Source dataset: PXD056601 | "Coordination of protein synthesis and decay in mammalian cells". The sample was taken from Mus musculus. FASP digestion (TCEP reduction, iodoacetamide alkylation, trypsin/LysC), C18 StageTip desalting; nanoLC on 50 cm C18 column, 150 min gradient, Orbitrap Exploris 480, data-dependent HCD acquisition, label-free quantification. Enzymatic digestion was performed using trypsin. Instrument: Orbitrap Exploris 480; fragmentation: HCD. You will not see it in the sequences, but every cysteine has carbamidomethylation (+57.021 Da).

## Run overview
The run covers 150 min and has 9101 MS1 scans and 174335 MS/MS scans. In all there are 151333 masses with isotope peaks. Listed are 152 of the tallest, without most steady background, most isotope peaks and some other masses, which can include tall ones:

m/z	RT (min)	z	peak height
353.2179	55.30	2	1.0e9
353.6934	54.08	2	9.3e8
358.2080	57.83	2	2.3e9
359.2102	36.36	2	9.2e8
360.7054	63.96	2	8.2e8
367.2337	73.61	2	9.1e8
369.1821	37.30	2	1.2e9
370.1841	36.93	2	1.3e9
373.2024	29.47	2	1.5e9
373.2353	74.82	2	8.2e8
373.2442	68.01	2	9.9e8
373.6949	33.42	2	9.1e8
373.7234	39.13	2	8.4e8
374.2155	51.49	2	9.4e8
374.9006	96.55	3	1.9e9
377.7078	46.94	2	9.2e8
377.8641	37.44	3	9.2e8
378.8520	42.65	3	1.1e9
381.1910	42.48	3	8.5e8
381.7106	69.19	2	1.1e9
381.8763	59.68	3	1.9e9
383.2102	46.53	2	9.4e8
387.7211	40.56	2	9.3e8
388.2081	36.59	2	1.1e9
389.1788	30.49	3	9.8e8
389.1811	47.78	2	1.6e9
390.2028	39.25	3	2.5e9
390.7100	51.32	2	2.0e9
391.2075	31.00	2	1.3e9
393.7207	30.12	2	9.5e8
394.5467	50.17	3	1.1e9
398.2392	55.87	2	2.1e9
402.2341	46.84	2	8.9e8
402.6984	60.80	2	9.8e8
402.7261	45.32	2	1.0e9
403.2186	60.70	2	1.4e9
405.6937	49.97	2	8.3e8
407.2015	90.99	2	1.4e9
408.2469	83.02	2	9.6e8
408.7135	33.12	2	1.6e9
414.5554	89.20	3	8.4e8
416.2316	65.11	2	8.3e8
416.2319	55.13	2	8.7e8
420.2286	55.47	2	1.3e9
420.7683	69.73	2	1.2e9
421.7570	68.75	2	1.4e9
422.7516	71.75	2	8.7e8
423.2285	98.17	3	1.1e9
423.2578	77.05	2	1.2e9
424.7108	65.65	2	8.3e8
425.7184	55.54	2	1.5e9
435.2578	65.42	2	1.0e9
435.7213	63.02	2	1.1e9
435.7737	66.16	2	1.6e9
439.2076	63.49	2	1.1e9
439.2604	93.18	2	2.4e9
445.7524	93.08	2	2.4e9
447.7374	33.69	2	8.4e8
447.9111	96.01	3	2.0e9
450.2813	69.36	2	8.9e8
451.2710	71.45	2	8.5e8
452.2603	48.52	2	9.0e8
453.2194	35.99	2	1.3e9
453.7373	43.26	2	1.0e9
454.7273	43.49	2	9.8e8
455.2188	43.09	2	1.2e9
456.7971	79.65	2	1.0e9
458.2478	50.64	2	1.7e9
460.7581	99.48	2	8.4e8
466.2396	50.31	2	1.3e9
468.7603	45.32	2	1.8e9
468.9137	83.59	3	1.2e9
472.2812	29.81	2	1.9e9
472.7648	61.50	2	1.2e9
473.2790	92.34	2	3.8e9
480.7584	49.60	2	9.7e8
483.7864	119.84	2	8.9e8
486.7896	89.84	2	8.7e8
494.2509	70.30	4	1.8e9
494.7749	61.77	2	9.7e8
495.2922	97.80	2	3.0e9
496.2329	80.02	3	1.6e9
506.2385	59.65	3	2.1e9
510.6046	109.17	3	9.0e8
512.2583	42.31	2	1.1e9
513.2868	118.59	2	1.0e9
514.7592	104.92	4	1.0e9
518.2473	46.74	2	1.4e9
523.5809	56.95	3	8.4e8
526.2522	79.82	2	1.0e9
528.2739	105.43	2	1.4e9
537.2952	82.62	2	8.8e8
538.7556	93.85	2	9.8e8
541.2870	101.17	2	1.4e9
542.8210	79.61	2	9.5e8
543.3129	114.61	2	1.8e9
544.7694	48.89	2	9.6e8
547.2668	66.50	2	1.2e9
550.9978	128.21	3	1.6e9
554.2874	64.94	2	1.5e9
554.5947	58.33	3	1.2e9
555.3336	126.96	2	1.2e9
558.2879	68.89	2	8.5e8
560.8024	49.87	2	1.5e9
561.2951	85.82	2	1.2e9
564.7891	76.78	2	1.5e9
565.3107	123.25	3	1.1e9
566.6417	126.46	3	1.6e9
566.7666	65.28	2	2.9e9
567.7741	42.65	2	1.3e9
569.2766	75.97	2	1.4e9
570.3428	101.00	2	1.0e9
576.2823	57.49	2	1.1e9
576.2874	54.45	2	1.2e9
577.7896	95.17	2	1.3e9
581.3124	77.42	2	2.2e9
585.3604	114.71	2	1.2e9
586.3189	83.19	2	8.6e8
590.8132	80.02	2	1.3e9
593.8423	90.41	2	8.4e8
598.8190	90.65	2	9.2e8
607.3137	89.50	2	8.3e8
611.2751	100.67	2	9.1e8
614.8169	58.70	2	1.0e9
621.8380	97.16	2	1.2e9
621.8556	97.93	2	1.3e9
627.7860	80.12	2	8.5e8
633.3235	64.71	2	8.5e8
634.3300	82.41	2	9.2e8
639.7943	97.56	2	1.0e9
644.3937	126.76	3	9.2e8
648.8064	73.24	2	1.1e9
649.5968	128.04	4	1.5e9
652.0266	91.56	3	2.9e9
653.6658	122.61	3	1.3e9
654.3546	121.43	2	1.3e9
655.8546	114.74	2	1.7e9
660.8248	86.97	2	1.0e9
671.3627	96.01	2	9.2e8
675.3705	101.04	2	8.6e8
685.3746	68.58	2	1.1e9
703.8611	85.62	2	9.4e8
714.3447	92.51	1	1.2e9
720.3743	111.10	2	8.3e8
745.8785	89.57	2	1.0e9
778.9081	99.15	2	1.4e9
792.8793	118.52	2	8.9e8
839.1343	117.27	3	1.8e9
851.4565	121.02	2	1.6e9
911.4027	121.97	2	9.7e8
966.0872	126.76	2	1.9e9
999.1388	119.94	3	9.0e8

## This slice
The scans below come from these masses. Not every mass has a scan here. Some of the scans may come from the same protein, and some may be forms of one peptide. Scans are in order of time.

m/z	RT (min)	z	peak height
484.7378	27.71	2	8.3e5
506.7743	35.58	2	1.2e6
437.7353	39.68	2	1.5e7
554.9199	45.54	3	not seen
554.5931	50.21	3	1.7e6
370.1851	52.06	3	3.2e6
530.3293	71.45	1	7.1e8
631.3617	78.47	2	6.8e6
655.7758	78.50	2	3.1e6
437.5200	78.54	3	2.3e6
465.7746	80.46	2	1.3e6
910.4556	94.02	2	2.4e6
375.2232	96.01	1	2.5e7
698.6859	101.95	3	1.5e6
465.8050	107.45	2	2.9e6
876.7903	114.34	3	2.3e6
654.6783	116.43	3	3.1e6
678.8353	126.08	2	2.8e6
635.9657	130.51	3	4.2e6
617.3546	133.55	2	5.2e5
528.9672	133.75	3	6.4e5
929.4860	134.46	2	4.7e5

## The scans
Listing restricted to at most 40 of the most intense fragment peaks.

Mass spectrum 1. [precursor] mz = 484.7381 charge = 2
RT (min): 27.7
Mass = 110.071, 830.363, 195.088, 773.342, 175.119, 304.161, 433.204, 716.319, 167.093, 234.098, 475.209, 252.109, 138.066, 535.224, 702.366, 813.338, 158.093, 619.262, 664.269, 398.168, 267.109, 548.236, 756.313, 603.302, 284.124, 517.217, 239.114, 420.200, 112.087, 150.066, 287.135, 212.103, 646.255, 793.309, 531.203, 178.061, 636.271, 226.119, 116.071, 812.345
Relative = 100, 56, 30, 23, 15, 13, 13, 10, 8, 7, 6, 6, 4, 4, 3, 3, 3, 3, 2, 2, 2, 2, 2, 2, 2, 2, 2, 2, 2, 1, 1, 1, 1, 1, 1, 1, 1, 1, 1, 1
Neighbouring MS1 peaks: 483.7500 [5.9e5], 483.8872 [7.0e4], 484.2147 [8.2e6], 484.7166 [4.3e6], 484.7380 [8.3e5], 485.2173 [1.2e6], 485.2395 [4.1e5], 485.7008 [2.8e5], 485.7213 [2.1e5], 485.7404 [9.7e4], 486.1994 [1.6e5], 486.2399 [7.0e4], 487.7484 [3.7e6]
Sequence: HEVHQYR (probable, 85%)
Identified fragments:
110.071,H immonium
175.119,y1
702.366,y5
158.093,y1-NH3
267.109,b2
603.302,y4
239.114,a2
112.087,R-NH3 immonium
Probably mixed in: HGGPADEER, charge 2, m/z 484.21; its peaks: b2 195.088, b3 252.109, y2 304.161, b5 420.200, y3 433.204, b6 535.224, b7 664.269, y6 716.319, y7 773.342, b8 793.309, y8 830.363

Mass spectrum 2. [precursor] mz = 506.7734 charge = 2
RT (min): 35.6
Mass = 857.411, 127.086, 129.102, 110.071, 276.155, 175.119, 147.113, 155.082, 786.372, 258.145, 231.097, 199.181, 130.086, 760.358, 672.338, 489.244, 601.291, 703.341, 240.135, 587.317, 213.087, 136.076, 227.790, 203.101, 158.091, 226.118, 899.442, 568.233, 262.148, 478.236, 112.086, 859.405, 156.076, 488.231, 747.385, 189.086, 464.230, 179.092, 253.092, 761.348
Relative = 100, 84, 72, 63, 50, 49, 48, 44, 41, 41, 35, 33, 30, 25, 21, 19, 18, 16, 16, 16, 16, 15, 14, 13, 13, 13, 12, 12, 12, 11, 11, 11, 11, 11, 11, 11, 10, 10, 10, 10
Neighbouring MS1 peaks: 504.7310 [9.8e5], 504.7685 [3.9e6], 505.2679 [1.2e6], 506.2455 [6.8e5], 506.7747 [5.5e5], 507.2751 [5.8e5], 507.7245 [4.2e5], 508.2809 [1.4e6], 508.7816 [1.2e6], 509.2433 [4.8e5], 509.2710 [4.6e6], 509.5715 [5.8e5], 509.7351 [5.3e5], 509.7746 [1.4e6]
Sequence: ILNAHDTTK (secure, 99%)
Identified fragments:
129.102,y1-H2O
110.071,H immonium
147.113,y1
786.372,y7
199.181,a2
130.086,y1-NH3
672.338,y6
601.291,y5
899.442,y8
747.385,b7-H2O
464.230,y4

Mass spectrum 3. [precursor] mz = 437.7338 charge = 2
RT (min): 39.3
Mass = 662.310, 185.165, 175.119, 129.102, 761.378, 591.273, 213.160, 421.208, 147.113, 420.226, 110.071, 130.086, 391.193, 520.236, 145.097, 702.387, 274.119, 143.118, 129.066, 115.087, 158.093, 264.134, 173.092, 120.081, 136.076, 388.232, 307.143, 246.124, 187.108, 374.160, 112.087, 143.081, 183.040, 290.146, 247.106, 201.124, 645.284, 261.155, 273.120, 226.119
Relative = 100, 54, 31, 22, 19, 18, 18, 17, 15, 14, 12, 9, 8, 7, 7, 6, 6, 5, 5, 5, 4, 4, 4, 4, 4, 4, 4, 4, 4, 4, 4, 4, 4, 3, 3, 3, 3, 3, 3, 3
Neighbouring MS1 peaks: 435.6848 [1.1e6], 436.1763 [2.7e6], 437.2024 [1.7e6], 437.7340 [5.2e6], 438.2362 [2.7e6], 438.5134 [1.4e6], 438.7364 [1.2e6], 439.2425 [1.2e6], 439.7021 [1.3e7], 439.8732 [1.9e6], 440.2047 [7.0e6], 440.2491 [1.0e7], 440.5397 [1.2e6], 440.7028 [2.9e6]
Sequence: IVAAETDR (secure, 99%)
Identified fragments:
662.310,y6
185.165,a2
175.119,y1
761.378,y7
591.273,y5
213.160,b2
391.193,y3
520.236,y4
115.087,internal AA-CO
158.093,y1-NH3
112.087,R-NH3 immonium
143.081,internal AA
290.146,y2
645.284,y6-NH3
273.120,y2-NH3

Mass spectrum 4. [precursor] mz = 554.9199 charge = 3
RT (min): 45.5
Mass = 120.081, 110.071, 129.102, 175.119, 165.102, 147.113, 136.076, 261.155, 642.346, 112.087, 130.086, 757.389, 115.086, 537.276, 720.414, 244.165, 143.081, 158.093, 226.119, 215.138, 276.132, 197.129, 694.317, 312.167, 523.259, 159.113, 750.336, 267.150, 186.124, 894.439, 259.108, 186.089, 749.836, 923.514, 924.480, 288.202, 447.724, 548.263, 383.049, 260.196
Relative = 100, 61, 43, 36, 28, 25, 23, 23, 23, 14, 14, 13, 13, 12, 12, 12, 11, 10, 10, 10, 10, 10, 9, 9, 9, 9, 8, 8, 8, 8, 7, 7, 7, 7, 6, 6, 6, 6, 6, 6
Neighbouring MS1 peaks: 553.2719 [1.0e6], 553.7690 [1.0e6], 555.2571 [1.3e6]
Sequence: FQYENSHGSSEHIK (probable, 90%)
Identified fragments:
120.081,F immonium
110.071,H immonium
129.102,y1-H2O
147.113,y1
136.076,Y immonium
130.086,y1-NH3
757.389,y7
276.132,b2
694.317,y12^2+
750.336,y13-NH3^2+ iso1
894.439,y8
259.108,b2-NH3
749.836,y13-NH3^2+
447.724,y8^2+
548.263,y10^2+
260.196,y2

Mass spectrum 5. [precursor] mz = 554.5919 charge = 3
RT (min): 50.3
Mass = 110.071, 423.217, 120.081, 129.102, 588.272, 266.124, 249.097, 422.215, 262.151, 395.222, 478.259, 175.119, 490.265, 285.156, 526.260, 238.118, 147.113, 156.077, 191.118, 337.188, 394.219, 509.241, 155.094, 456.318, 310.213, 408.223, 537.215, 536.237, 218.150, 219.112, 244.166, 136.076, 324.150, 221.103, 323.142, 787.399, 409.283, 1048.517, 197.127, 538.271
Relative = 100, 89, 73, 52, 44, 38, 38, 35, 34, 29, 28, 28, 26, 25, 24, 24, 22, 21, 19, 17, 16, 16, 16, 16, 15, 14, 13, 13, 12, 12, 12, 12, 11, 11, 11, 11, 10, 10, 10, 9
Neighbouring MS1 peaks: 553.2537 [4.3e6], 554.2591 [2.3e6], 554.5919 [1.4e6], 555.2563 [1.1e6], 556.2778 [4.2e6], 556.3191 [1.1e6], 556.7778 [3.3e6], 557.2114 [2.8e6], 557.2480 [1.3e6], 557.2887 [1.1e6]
Sequence: FAEEHNFAKPNDSR (probable, 90%)
Identified fragments:
110.071,H immonium
120.081,F immonium
588.272,y5
262.151,y2
175.119,y1
191.118,a2
219.112,b2
787.399,y7
1048.517,y9

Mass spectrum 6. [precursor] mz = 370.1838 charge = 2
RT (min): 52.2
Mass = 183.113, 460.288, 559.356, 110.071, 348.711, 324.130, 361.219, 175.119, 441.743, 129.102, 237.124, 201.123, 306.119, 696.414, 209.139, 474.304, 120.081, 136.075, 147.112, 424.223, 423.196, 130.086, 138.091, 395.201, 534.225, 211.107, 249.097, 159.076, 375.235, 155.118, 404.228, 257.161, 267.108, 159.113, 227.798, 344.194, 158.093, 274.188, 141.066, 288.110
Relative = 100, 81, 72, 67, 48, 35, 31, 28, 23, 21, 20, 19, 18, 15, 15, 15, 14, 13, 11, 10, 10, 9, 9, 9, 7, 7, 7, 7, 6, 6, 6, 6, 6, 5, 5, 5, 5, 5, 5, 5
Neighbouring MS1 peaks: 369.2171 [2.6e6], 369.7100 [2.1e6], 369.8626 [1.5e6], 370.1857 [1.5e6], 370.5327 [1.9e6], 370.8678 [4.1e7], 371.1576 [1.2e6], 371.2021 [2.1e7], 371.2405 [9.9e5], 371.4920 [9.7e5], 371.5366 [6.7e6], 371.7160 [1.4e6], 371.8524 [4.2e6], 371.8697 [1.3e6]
Sequence: no confident match

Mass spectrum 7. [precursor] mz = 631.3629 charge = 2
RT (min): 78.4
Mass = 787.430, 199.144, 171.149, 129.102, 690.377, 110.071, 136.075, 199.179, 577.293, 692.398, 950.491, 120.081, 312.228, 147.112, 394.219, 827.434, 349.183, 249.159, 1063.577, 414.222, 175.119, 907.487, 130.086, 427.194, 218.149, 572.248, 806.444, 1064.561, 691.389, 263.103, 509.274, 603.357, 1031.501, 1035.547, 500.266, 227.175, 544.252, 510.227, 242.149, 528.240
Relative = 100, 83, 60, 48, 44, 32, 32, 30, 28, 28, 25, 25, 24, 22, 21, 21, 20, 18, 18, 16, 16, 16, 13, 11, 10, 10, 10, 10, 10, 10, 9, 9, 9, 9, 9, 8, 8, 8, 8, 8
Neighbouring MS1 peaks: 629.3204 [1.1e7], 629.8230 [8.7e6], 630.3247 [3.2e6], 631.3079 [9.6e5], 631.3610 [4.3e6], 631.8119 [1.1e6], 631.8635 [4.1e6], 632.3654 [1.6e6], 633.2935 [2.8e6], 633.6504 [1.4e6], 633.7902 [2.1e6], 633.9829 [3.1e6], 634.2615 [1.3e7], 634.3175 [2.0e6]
Sequence: VVLYPSNQTLK (secure, 99%)
Identified fragments:
787.430,y7
199.144,b2
171.149,a2
129.102,y1-H2O
690.377,y6
136.075,Y immonium
950.491,y8
312.228,b3
147.112,y1
394.219,y7^2+
1063.577,y9
130.086,y1-NH3
427.194,internal PSNQ
528.240,internal PSNQT

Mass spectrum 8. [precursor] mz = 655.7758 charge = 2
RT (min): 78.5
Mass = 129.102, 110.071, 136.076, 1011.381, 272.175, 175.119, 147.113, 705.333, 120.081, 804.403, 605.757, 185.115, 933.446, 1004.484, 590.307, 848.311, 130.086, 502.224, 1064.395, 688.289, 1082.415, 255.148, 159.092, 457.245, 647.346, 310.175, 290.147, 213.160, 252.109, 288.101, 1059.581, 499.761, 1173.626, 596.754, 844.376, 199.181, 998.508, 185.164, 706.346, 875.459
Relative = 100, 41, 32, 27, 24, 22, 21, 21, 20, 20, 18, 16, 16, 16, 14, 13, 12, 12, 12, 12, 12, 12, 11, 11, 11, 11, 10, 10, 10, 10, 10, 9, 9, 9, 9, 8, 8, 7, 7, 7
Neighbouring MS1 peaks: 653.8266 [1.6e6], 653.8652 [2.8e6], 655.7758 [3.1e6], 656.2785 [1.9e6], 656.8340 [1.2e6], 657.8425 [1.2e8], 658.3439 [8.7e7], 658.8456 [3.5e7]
Sequence: WLYCGEPDDR (secure, 99%)
Identified fragments:
136.076,Y immonium
1011.381,y8
272.175,a2
175.119,y1
848.311,y7
502.224,y4
688.289,y6
159.092,W immonium
290.147,y2

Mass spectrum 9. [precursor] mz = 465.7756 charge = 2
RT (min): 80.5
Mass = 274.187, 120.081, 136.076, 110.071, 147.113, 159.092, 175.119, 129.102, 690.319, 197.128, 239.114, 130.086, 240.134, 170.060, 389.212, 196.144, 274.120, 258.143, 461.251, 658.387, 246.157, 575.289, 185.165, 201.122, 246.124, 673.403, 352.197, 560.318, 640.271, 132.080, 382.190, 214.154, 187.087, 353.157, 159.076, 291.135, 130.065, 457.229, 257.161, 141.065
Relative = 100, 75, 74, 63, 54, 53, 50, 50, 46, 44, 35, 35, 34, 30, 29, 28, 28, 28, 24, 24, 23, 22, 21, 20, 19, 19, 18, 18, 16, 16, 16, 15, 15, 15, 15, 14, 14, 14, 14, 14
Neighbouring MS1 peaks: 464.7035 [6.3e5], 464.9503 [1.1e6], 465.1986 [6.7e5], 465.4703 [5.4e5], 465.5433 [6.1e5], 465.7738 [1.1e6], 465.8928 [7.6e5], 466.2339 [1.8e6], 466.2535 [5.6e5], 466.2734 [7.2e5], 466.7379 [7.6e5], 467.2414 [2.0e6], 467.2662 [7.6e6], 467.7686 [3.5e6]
Sequence: GTVLVWQK (secure, 99%)
Identified fragments:
147.113,y1
159.092,W immonium
129.102,y1-H2O
130.086,y1-NH3
240.134,b3-H2O
258.143,b3
461.251,y3
673.403,y5
560.318,y4
159.076,b2
257.161,y2-H2O
141.065,b2-H2O

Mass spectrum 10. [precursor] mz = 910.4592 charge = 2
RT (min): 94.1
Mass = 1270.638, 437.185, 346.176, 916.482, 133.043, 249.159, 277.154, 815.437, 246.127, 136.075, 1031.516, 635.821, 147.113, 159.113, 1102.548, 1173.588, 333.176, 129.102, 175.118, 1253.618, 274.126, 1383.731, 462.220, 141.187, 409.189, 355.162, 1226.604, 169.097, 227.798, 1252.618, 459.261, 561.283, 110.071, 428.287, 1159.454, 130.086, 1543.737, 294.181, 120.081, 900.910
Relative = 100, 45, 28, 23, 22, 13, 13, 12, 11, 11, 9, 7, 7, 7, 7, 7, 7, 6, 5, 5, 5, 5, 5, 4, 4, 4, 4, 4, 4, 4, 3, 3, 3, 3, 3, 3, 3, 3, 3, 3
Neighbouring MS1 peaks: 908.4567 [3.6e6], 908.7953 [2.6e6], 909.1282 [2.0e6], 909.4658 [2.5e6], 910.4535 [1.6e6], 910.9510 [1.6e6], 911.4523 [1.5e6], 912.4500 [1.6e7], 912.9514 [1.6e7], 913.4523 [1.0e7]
Sequence: YLCIPAADTPSQNLTR (probable, 90%)
Identified fragments:
1270.638,y12
437.185,b3
916.482,y8
133.043,C(cam) immonium
249.159,a2
277.154,b2
815.437,y7
136.075,Y immonium
1031.516,y9
635.821,y12^2+
1102.548,y10
1173.588,y11
175.118,y1
1253.618,y12-NH3
1383.731,y13
409.189,a3
355.162,internal PAAD
169.097,internal PA
1252.618,y12-H2O
1543.737,y14

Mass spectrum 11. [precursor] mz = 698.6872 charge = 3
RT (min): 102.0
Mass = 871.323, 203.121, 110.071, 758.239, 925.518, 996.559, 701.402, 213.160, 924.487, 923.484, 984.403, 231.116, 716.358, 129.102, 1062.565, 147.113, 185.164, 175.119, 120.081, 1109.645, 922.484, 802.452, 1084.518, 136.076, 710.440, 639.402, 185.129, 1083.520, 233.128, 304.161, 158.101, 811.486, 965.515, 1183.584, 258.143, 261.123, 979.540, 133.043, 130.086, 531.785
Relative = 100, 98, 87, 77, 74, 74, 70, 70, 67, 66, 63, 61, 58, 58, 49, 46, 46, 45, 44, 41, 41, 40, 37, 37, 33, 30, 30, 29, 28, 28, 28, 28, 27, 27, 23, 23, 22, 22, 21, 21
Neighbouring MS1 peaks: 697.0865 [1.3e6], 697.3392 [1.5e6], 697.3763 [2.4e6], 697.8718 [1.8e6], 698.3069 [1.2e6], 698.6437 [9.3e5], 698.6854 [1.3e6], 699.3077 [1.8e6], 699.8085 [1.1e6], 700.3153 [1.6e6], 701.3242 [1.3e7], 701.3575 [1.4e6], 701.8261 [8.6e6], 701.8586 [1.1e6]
Sequence: HSDCEELLLANTATHIIR at M+1 (secure, 99%)
Identified fragments:
871.323,b7
110.071,H immonium
758.239,b6
925.518,y8
996.559,y9
984.403,b8
175.119,y1
1109.645,y10
710.440,y6
639.402,y5
811.486,y7
979.540,y9-NH3
133.043,C(cam) immonium

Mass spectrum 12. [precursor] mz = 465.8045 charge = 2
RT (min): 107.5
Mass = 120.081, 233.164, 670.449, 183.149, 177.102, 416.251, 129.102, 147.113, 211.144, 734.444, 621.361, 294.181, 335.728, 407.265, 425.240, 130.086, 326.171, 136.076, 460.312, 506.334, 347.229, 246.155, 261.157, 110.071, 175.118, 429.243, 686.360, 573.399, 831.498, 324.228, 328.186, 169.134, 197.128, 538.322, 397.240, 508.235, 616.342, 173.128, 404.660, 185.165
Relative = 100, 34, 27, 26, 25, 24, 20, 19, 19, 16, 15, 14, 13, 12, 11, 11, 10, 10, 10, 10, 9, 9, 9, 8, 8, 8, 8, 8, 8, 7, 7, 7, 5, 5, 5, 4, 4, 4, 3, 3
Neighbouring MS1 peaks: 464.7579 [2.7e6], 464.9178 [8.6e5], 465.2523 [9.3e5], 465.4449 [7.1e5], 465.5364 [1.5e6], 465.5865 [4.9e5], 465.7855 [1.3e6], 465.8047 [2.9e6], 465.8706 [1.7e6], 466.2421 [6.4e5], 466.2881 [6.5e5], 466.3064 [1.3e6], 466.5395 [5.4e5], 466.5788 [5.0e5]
Sequence: FIPLITVK (secure, 99%)
Identified fragments:
120.081,F immonium
233.164,a2
670.449,y6
183.149,internal IP-CO
129.102,y1-H2O
147.113,y1
211.144,internal IP
335.728,y6^2+
130.086,y1-NH3
460.312,y4
347.229,y3
261.157,b2
573.399,y5
324.228,internal IPL
Probably mixed in: VPLDVIFK, charge 2, m/z 465.79; its peaks: b2 197.128, y2 294.181, y3 407.265, b4 425.240, y4 506.334, y5 621.361, y6 734.444, y7 831.498

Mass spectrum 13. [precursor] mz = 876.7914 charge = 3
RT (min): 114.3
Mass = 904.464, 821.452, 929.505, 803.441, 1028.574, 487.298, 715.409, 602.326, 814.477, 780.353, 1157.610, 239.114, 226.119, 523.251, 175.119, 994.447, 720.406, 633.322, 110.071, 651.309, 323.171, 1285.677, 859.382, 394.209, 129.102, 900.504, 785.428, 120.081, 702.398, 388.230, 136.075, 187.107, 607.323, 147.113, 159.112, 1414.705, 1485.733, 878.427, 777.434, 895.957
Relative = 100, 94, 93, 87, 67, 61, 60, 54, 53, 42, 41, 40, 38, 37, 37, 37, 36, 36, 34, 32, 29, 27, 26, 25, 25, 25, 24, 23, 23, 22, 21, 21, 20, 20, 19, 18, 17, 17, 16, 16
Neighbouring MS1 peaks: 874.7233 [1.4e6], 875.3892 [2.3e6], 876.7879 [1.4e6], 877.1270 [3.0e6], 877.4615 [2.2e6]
Sequence: HTPSLALTPPQAEQEVDVLDVNVR (secure, 99%)
Identified fragments:
904.464,y16^2+
821.452,b8
929.505,y8
803.441,b8-H2O
1028.574,y9
487.298,y4
715.409,y6
602.326,y5
814.477,y7
1157.610,y10
239.114,b2
226.119,internal PQ
523.251,internal PPQAE
175.119,y1
720.406,b7
110.071,H immonium
651.309,internal PPQAEQ
323.171,internal PPQ
1285.677,y11
394.209,internal PPQA
702.398,b7-H2O
388.230,y3
607.323,b6
1414.705,y12
895.957,y16-NH3^2+

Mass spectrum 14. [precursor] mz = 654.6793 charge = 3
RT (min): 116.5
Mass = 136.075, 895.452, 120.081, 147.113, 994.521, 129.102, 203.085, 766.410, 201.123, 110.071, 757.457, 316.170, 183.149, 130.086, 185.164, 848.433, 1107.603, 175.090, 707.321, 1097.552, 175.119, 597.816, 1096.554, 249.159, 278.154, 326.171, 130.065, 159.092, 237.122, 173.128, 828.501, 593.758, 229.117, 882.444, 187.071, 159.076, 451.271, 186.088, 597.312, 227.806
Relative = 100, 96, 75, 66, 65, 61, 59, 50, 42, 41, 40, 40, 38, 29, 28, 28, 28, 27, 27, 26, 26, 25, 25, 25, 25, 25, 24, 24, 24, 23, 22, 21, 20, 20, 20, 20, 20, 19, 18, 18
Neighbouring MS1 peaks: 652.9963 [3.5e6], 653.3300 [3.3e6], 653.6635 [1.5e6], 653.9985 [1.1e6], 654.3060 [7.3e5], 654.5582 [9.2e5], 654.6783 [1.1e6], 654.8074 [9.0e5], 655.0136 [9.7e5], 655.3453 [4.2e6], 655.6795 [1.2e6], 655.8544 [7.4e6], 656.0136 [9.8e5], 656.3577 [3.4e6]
Sequence: ESDIYIVANEAGQQLALK (uncertain, 60%)
Identified fragments:
136.075,Y immonium
147.113,y1
129.102,y1-H2O
757.457,y7
130.086,y1-NH3
828.501,y8

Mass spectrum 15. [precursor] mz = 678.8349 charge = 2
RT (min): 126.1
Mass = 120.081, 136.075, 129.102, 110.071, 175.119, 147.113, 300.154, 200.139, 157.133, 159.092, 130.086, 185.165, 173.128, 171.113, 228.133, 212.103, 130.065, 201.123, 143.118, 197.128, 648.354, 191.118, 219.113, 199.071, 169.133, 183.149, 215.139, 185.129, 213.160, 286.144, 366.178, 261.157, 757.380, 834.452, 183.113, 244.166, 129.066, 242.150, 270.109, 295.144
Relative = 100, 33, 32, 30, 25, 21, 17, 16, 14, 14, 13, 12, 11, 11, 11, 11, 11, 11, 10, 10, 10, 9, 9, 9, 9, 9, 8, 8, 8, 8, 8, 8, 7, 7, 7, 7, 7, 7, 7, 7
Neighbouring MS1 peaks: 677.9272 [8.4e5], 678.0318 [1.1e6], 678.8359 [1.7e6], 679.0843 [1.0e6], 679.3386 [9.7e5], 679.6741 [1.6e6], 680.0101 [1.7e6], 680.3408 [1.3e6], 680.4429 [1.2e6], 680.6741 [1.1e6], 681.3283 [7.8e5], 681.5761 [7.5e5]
Sequence: DTAQALMAFFNK (probable, 90%)
Identified fragments:
120.081,F immonium
129.102,y1-H2O
147.113,y1
130.086,y1-NH3
199.071,b2-H2O
366.178,internal AFF
261.157,y2
757.380,y6
270.109,b3-H2O

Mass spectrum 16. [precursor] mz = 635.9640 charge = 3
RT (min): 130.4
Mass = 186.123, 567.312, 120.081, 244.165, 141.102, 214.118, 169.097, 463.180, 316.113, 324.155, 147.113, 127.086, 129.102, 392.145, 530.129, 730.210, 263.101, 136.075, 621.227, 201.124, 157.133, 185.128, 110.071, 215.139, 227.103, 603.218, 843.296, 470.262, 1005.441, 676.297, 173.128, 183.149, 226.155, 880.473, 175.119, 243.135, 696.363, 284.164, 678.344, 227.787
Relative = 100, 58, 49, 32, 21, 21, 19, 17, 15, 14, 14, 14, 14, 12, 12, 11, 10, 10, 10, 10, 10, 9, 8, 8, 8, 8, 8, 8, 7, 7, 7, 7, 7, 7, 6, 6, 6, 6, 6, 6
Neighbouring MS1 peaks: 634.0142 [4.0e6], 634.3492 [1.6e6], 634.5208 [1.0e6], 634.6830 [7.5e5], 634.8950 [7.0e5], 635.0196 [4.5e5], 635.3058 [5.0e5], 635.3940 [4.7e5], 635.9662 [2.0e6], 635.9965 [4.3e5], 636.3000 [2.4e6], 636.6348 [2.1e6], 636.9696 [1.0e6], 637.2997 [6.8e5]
Sequence: NVFDEAILAALEPPEPK, carrying an iron(III) ion in place of three protons (+52.911 Da) at an undetermined site (uncertain, 40%)
Identified fragments:
186.123,a2
567.312,y5
120.081,F immonium
244.165,y2
214.118,b2
324.155,internal EPP
147.113,y1
129.102,y1-H2O
157.133,internal AI-CO
185.128,internal AI
215.139,internal LE-CO
227.103,internal EP
470.262,y4
226.155,y2-H2O
880.473,y8
243.135,internal LE
696.363,y6
284.164,y5^2+
678.344,y6-H2O

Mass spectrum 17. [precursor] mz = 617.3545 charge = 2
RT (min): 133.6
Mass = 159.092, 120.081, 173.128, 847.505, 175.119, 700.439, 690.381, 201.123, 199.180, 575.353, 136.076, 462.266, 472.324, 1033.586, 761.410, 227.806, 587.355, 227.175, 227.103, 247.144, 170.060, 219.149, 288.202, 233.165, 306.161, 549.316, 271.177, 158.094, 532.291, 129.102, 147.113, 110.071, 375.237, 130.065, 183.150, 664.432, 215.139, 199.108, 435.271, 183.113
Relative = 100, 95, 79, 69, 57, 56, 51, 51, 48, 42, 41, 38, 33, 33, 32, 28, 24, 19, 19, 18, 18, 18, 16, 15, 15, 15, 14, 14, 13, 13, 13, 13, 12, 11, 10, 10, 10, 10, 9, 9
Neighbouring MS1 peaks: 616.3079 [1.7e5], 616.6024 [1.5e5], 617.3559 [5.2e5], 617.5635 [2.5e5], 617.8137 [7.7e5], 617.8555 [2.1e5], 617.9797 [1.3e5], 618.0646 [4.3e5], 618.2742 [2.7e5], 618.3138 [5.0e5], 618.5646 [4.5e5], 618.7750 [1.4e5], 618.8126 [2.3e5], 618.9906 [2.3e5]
Sequence: SIWFLDALIR (secure, 99%)
Identified fragments:
159.092,W immonium
120.081,F immonium
173.128,a2
847.505,y7
175.119,y1
700.439,y6
201.123,b2
199.180,internal LI-CO
472.324,y4
1033.586,y8
587.355,y5
227.175,internal LI
288.202,y2
271.177,y2-NH3
158.094,y1-NH3
183.113,b2-H2O

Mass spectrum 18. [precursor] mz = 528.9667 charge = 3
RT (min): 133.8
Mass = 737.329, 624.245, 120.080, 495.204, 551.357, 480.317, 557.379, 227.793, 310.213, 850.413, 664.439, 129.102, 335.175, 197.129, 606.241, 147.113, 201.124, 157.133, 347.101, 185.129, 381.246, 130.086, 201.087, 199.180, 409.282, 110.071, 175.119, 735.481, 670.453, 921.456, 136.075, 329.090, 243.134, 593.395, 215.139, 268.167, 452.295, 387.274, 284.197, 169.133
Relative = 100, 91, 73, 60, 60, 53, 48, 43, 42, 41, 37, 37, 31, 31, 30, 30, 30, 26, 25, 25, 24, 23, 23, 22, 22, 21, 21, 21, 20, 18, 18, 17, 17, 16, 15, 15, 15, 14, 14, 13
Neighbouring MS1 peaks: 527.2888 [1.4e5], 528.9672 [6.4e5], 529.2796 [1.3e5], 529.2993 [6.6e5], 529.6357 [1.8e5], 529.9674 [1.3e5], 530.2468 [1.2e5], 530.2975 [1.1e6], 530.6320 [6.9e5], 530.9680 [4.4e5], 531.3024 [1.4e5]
Sequence: APVLVALALIECGMK (secure, 99%)
Identified fragments:
737.329,y6
624.245,y5
495.204,y4
551.357,b6
480.317,b5
310.213,internal PVL
850.413,y7
664.439,b7
129.102,y1-H2O
335.175,y3
197.129,internal PV
606.241,y5-H2O
147.113,y1
157.133,internal AL-CO
347.101,internal ECG
185.129,internal AL
381.246,b4
130.086,y1-NH3
409.282,internal PVLV
735.481,b8
921.456,y8
329.090,internal ECG-H2O
243.134,internal IE
215.139,internal IE-CO
268.167,b3
284.197,internal LVA
169.133,internal PV-CO

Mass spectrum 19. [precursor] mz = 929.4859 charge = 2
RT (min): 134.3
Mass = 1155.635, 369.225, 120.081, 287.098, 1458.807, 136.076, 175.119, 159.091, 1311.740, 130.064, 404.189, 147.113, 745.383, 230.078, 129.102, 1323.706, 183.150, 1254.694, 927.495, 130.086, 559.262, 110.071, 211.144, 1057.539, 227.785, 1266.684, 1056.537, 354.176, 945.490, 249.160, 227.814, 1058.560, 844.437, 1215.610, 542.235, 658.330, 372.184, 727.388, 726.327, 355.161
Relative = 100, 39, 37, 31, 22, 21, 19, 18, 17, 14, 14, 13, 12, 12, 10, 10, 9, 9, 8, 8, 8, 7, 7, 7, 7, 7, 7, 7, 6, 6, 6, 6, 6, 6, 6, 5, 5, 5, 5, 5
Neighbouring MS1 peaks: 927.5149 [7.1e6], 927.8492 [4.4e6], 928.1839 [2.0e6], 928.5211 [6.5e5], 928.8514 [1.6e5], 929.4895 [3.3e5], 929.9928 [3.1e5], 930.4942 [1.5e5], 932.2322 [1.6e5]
Sequence: DNGIFGVPLTVLLDNDR (secure, 99%)
Identified fragments:
1155.635,y10
120.081,F immonium
287.098,b3
1458.807,y13
175.119,y1
1311.740,y12
404.189,y3
745.383,y6
230.078,b2
183.150,internal PL-CO
1254.694,y11
927.495,y8-H2O
211.144,internal PL
945.490,y8
844.437,y7

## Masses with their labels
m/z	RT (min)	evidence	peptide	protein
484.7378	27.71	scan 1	HEVHQYR	Dusp22
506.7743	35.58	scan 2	ILNAHDTTK	Usp32
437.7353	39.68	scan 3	IVAAETDR	Polr1e
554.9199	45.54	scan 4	FQYENSHGSSEHIK	Arhgap28
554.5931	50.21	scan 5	FAEEHNFAKPNDSR	Thg1l
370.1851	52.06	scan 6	unassigned	-
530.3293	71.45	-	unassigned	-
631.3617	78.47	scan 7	VVLYPSNQTLK	Thg1l
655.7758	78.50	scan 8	WLYCGEPDDR	Polr1e
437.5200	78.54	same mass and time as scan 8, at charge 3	WLYCGEPDDR	Polr1e
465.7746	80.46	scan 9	GTVLVWQK	Thg1l
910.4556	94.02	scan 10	YLCIPAADTPSQNLTR	Dusp22
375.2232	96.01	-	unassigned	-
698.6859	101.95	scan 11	HSDCEELLLANTATHIIR at M+1	Arhgap28
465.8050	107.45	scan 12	FIPLITVK	Rrn3
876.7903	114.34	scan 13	HTPSLALTPPQAEQEVDVLDVNVR	Notch2
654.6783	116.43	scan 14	ESDIYIVANEAGQQLALK (uncertain)	Riok2, if the peptide is right
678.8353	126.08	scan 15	DTAQALMAFFNK	Arhgap28
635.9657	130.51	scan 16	NVFDEAILAALEPPEPK, carrying an iron(III) ion in place of three protons (+52.911 Da) at an undetermined site (only a guess)	Cdc42, if the peptide is right
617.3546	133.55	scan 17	SIWFLDALIR	Polr1e
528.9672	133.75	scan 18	APVLVALALIECGMK	Ptp4a2
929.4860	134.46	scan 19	DNGIFGVPLTVLLDNDR	Arhgap28

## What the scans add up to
- Scans 1 and 10: 2 peptides of Dual specificity protein phosphatase 22 (Dusp22, Q99N11). These scans cover residues 50-65 and 141-147 of its 184 residues.
- Scans 3, 8 and 17: 3 peptides of DNA-directed RNA polymerase I subunit RPA49 (Polr1e, Q8K202). These scans cover residues 26-35, 74-81 and 339-348 of its 482 residues.
- Scans 4, 11, 15 and 19: 4 peptides of Rho GTPase-activating protein 28 (Arhgap28, Q8BN58). These scans cover residues 378-394, 513-524, 554-571 and 676-689 of its 729 residues.
- Scans 5, 7 and 9: 3 peptides of Probable tRNA(His) guanylyltransferase (Thg1l, Q9CY52). These scans cover residues 65-78, 160-170 and 238-245 of its 298 residues.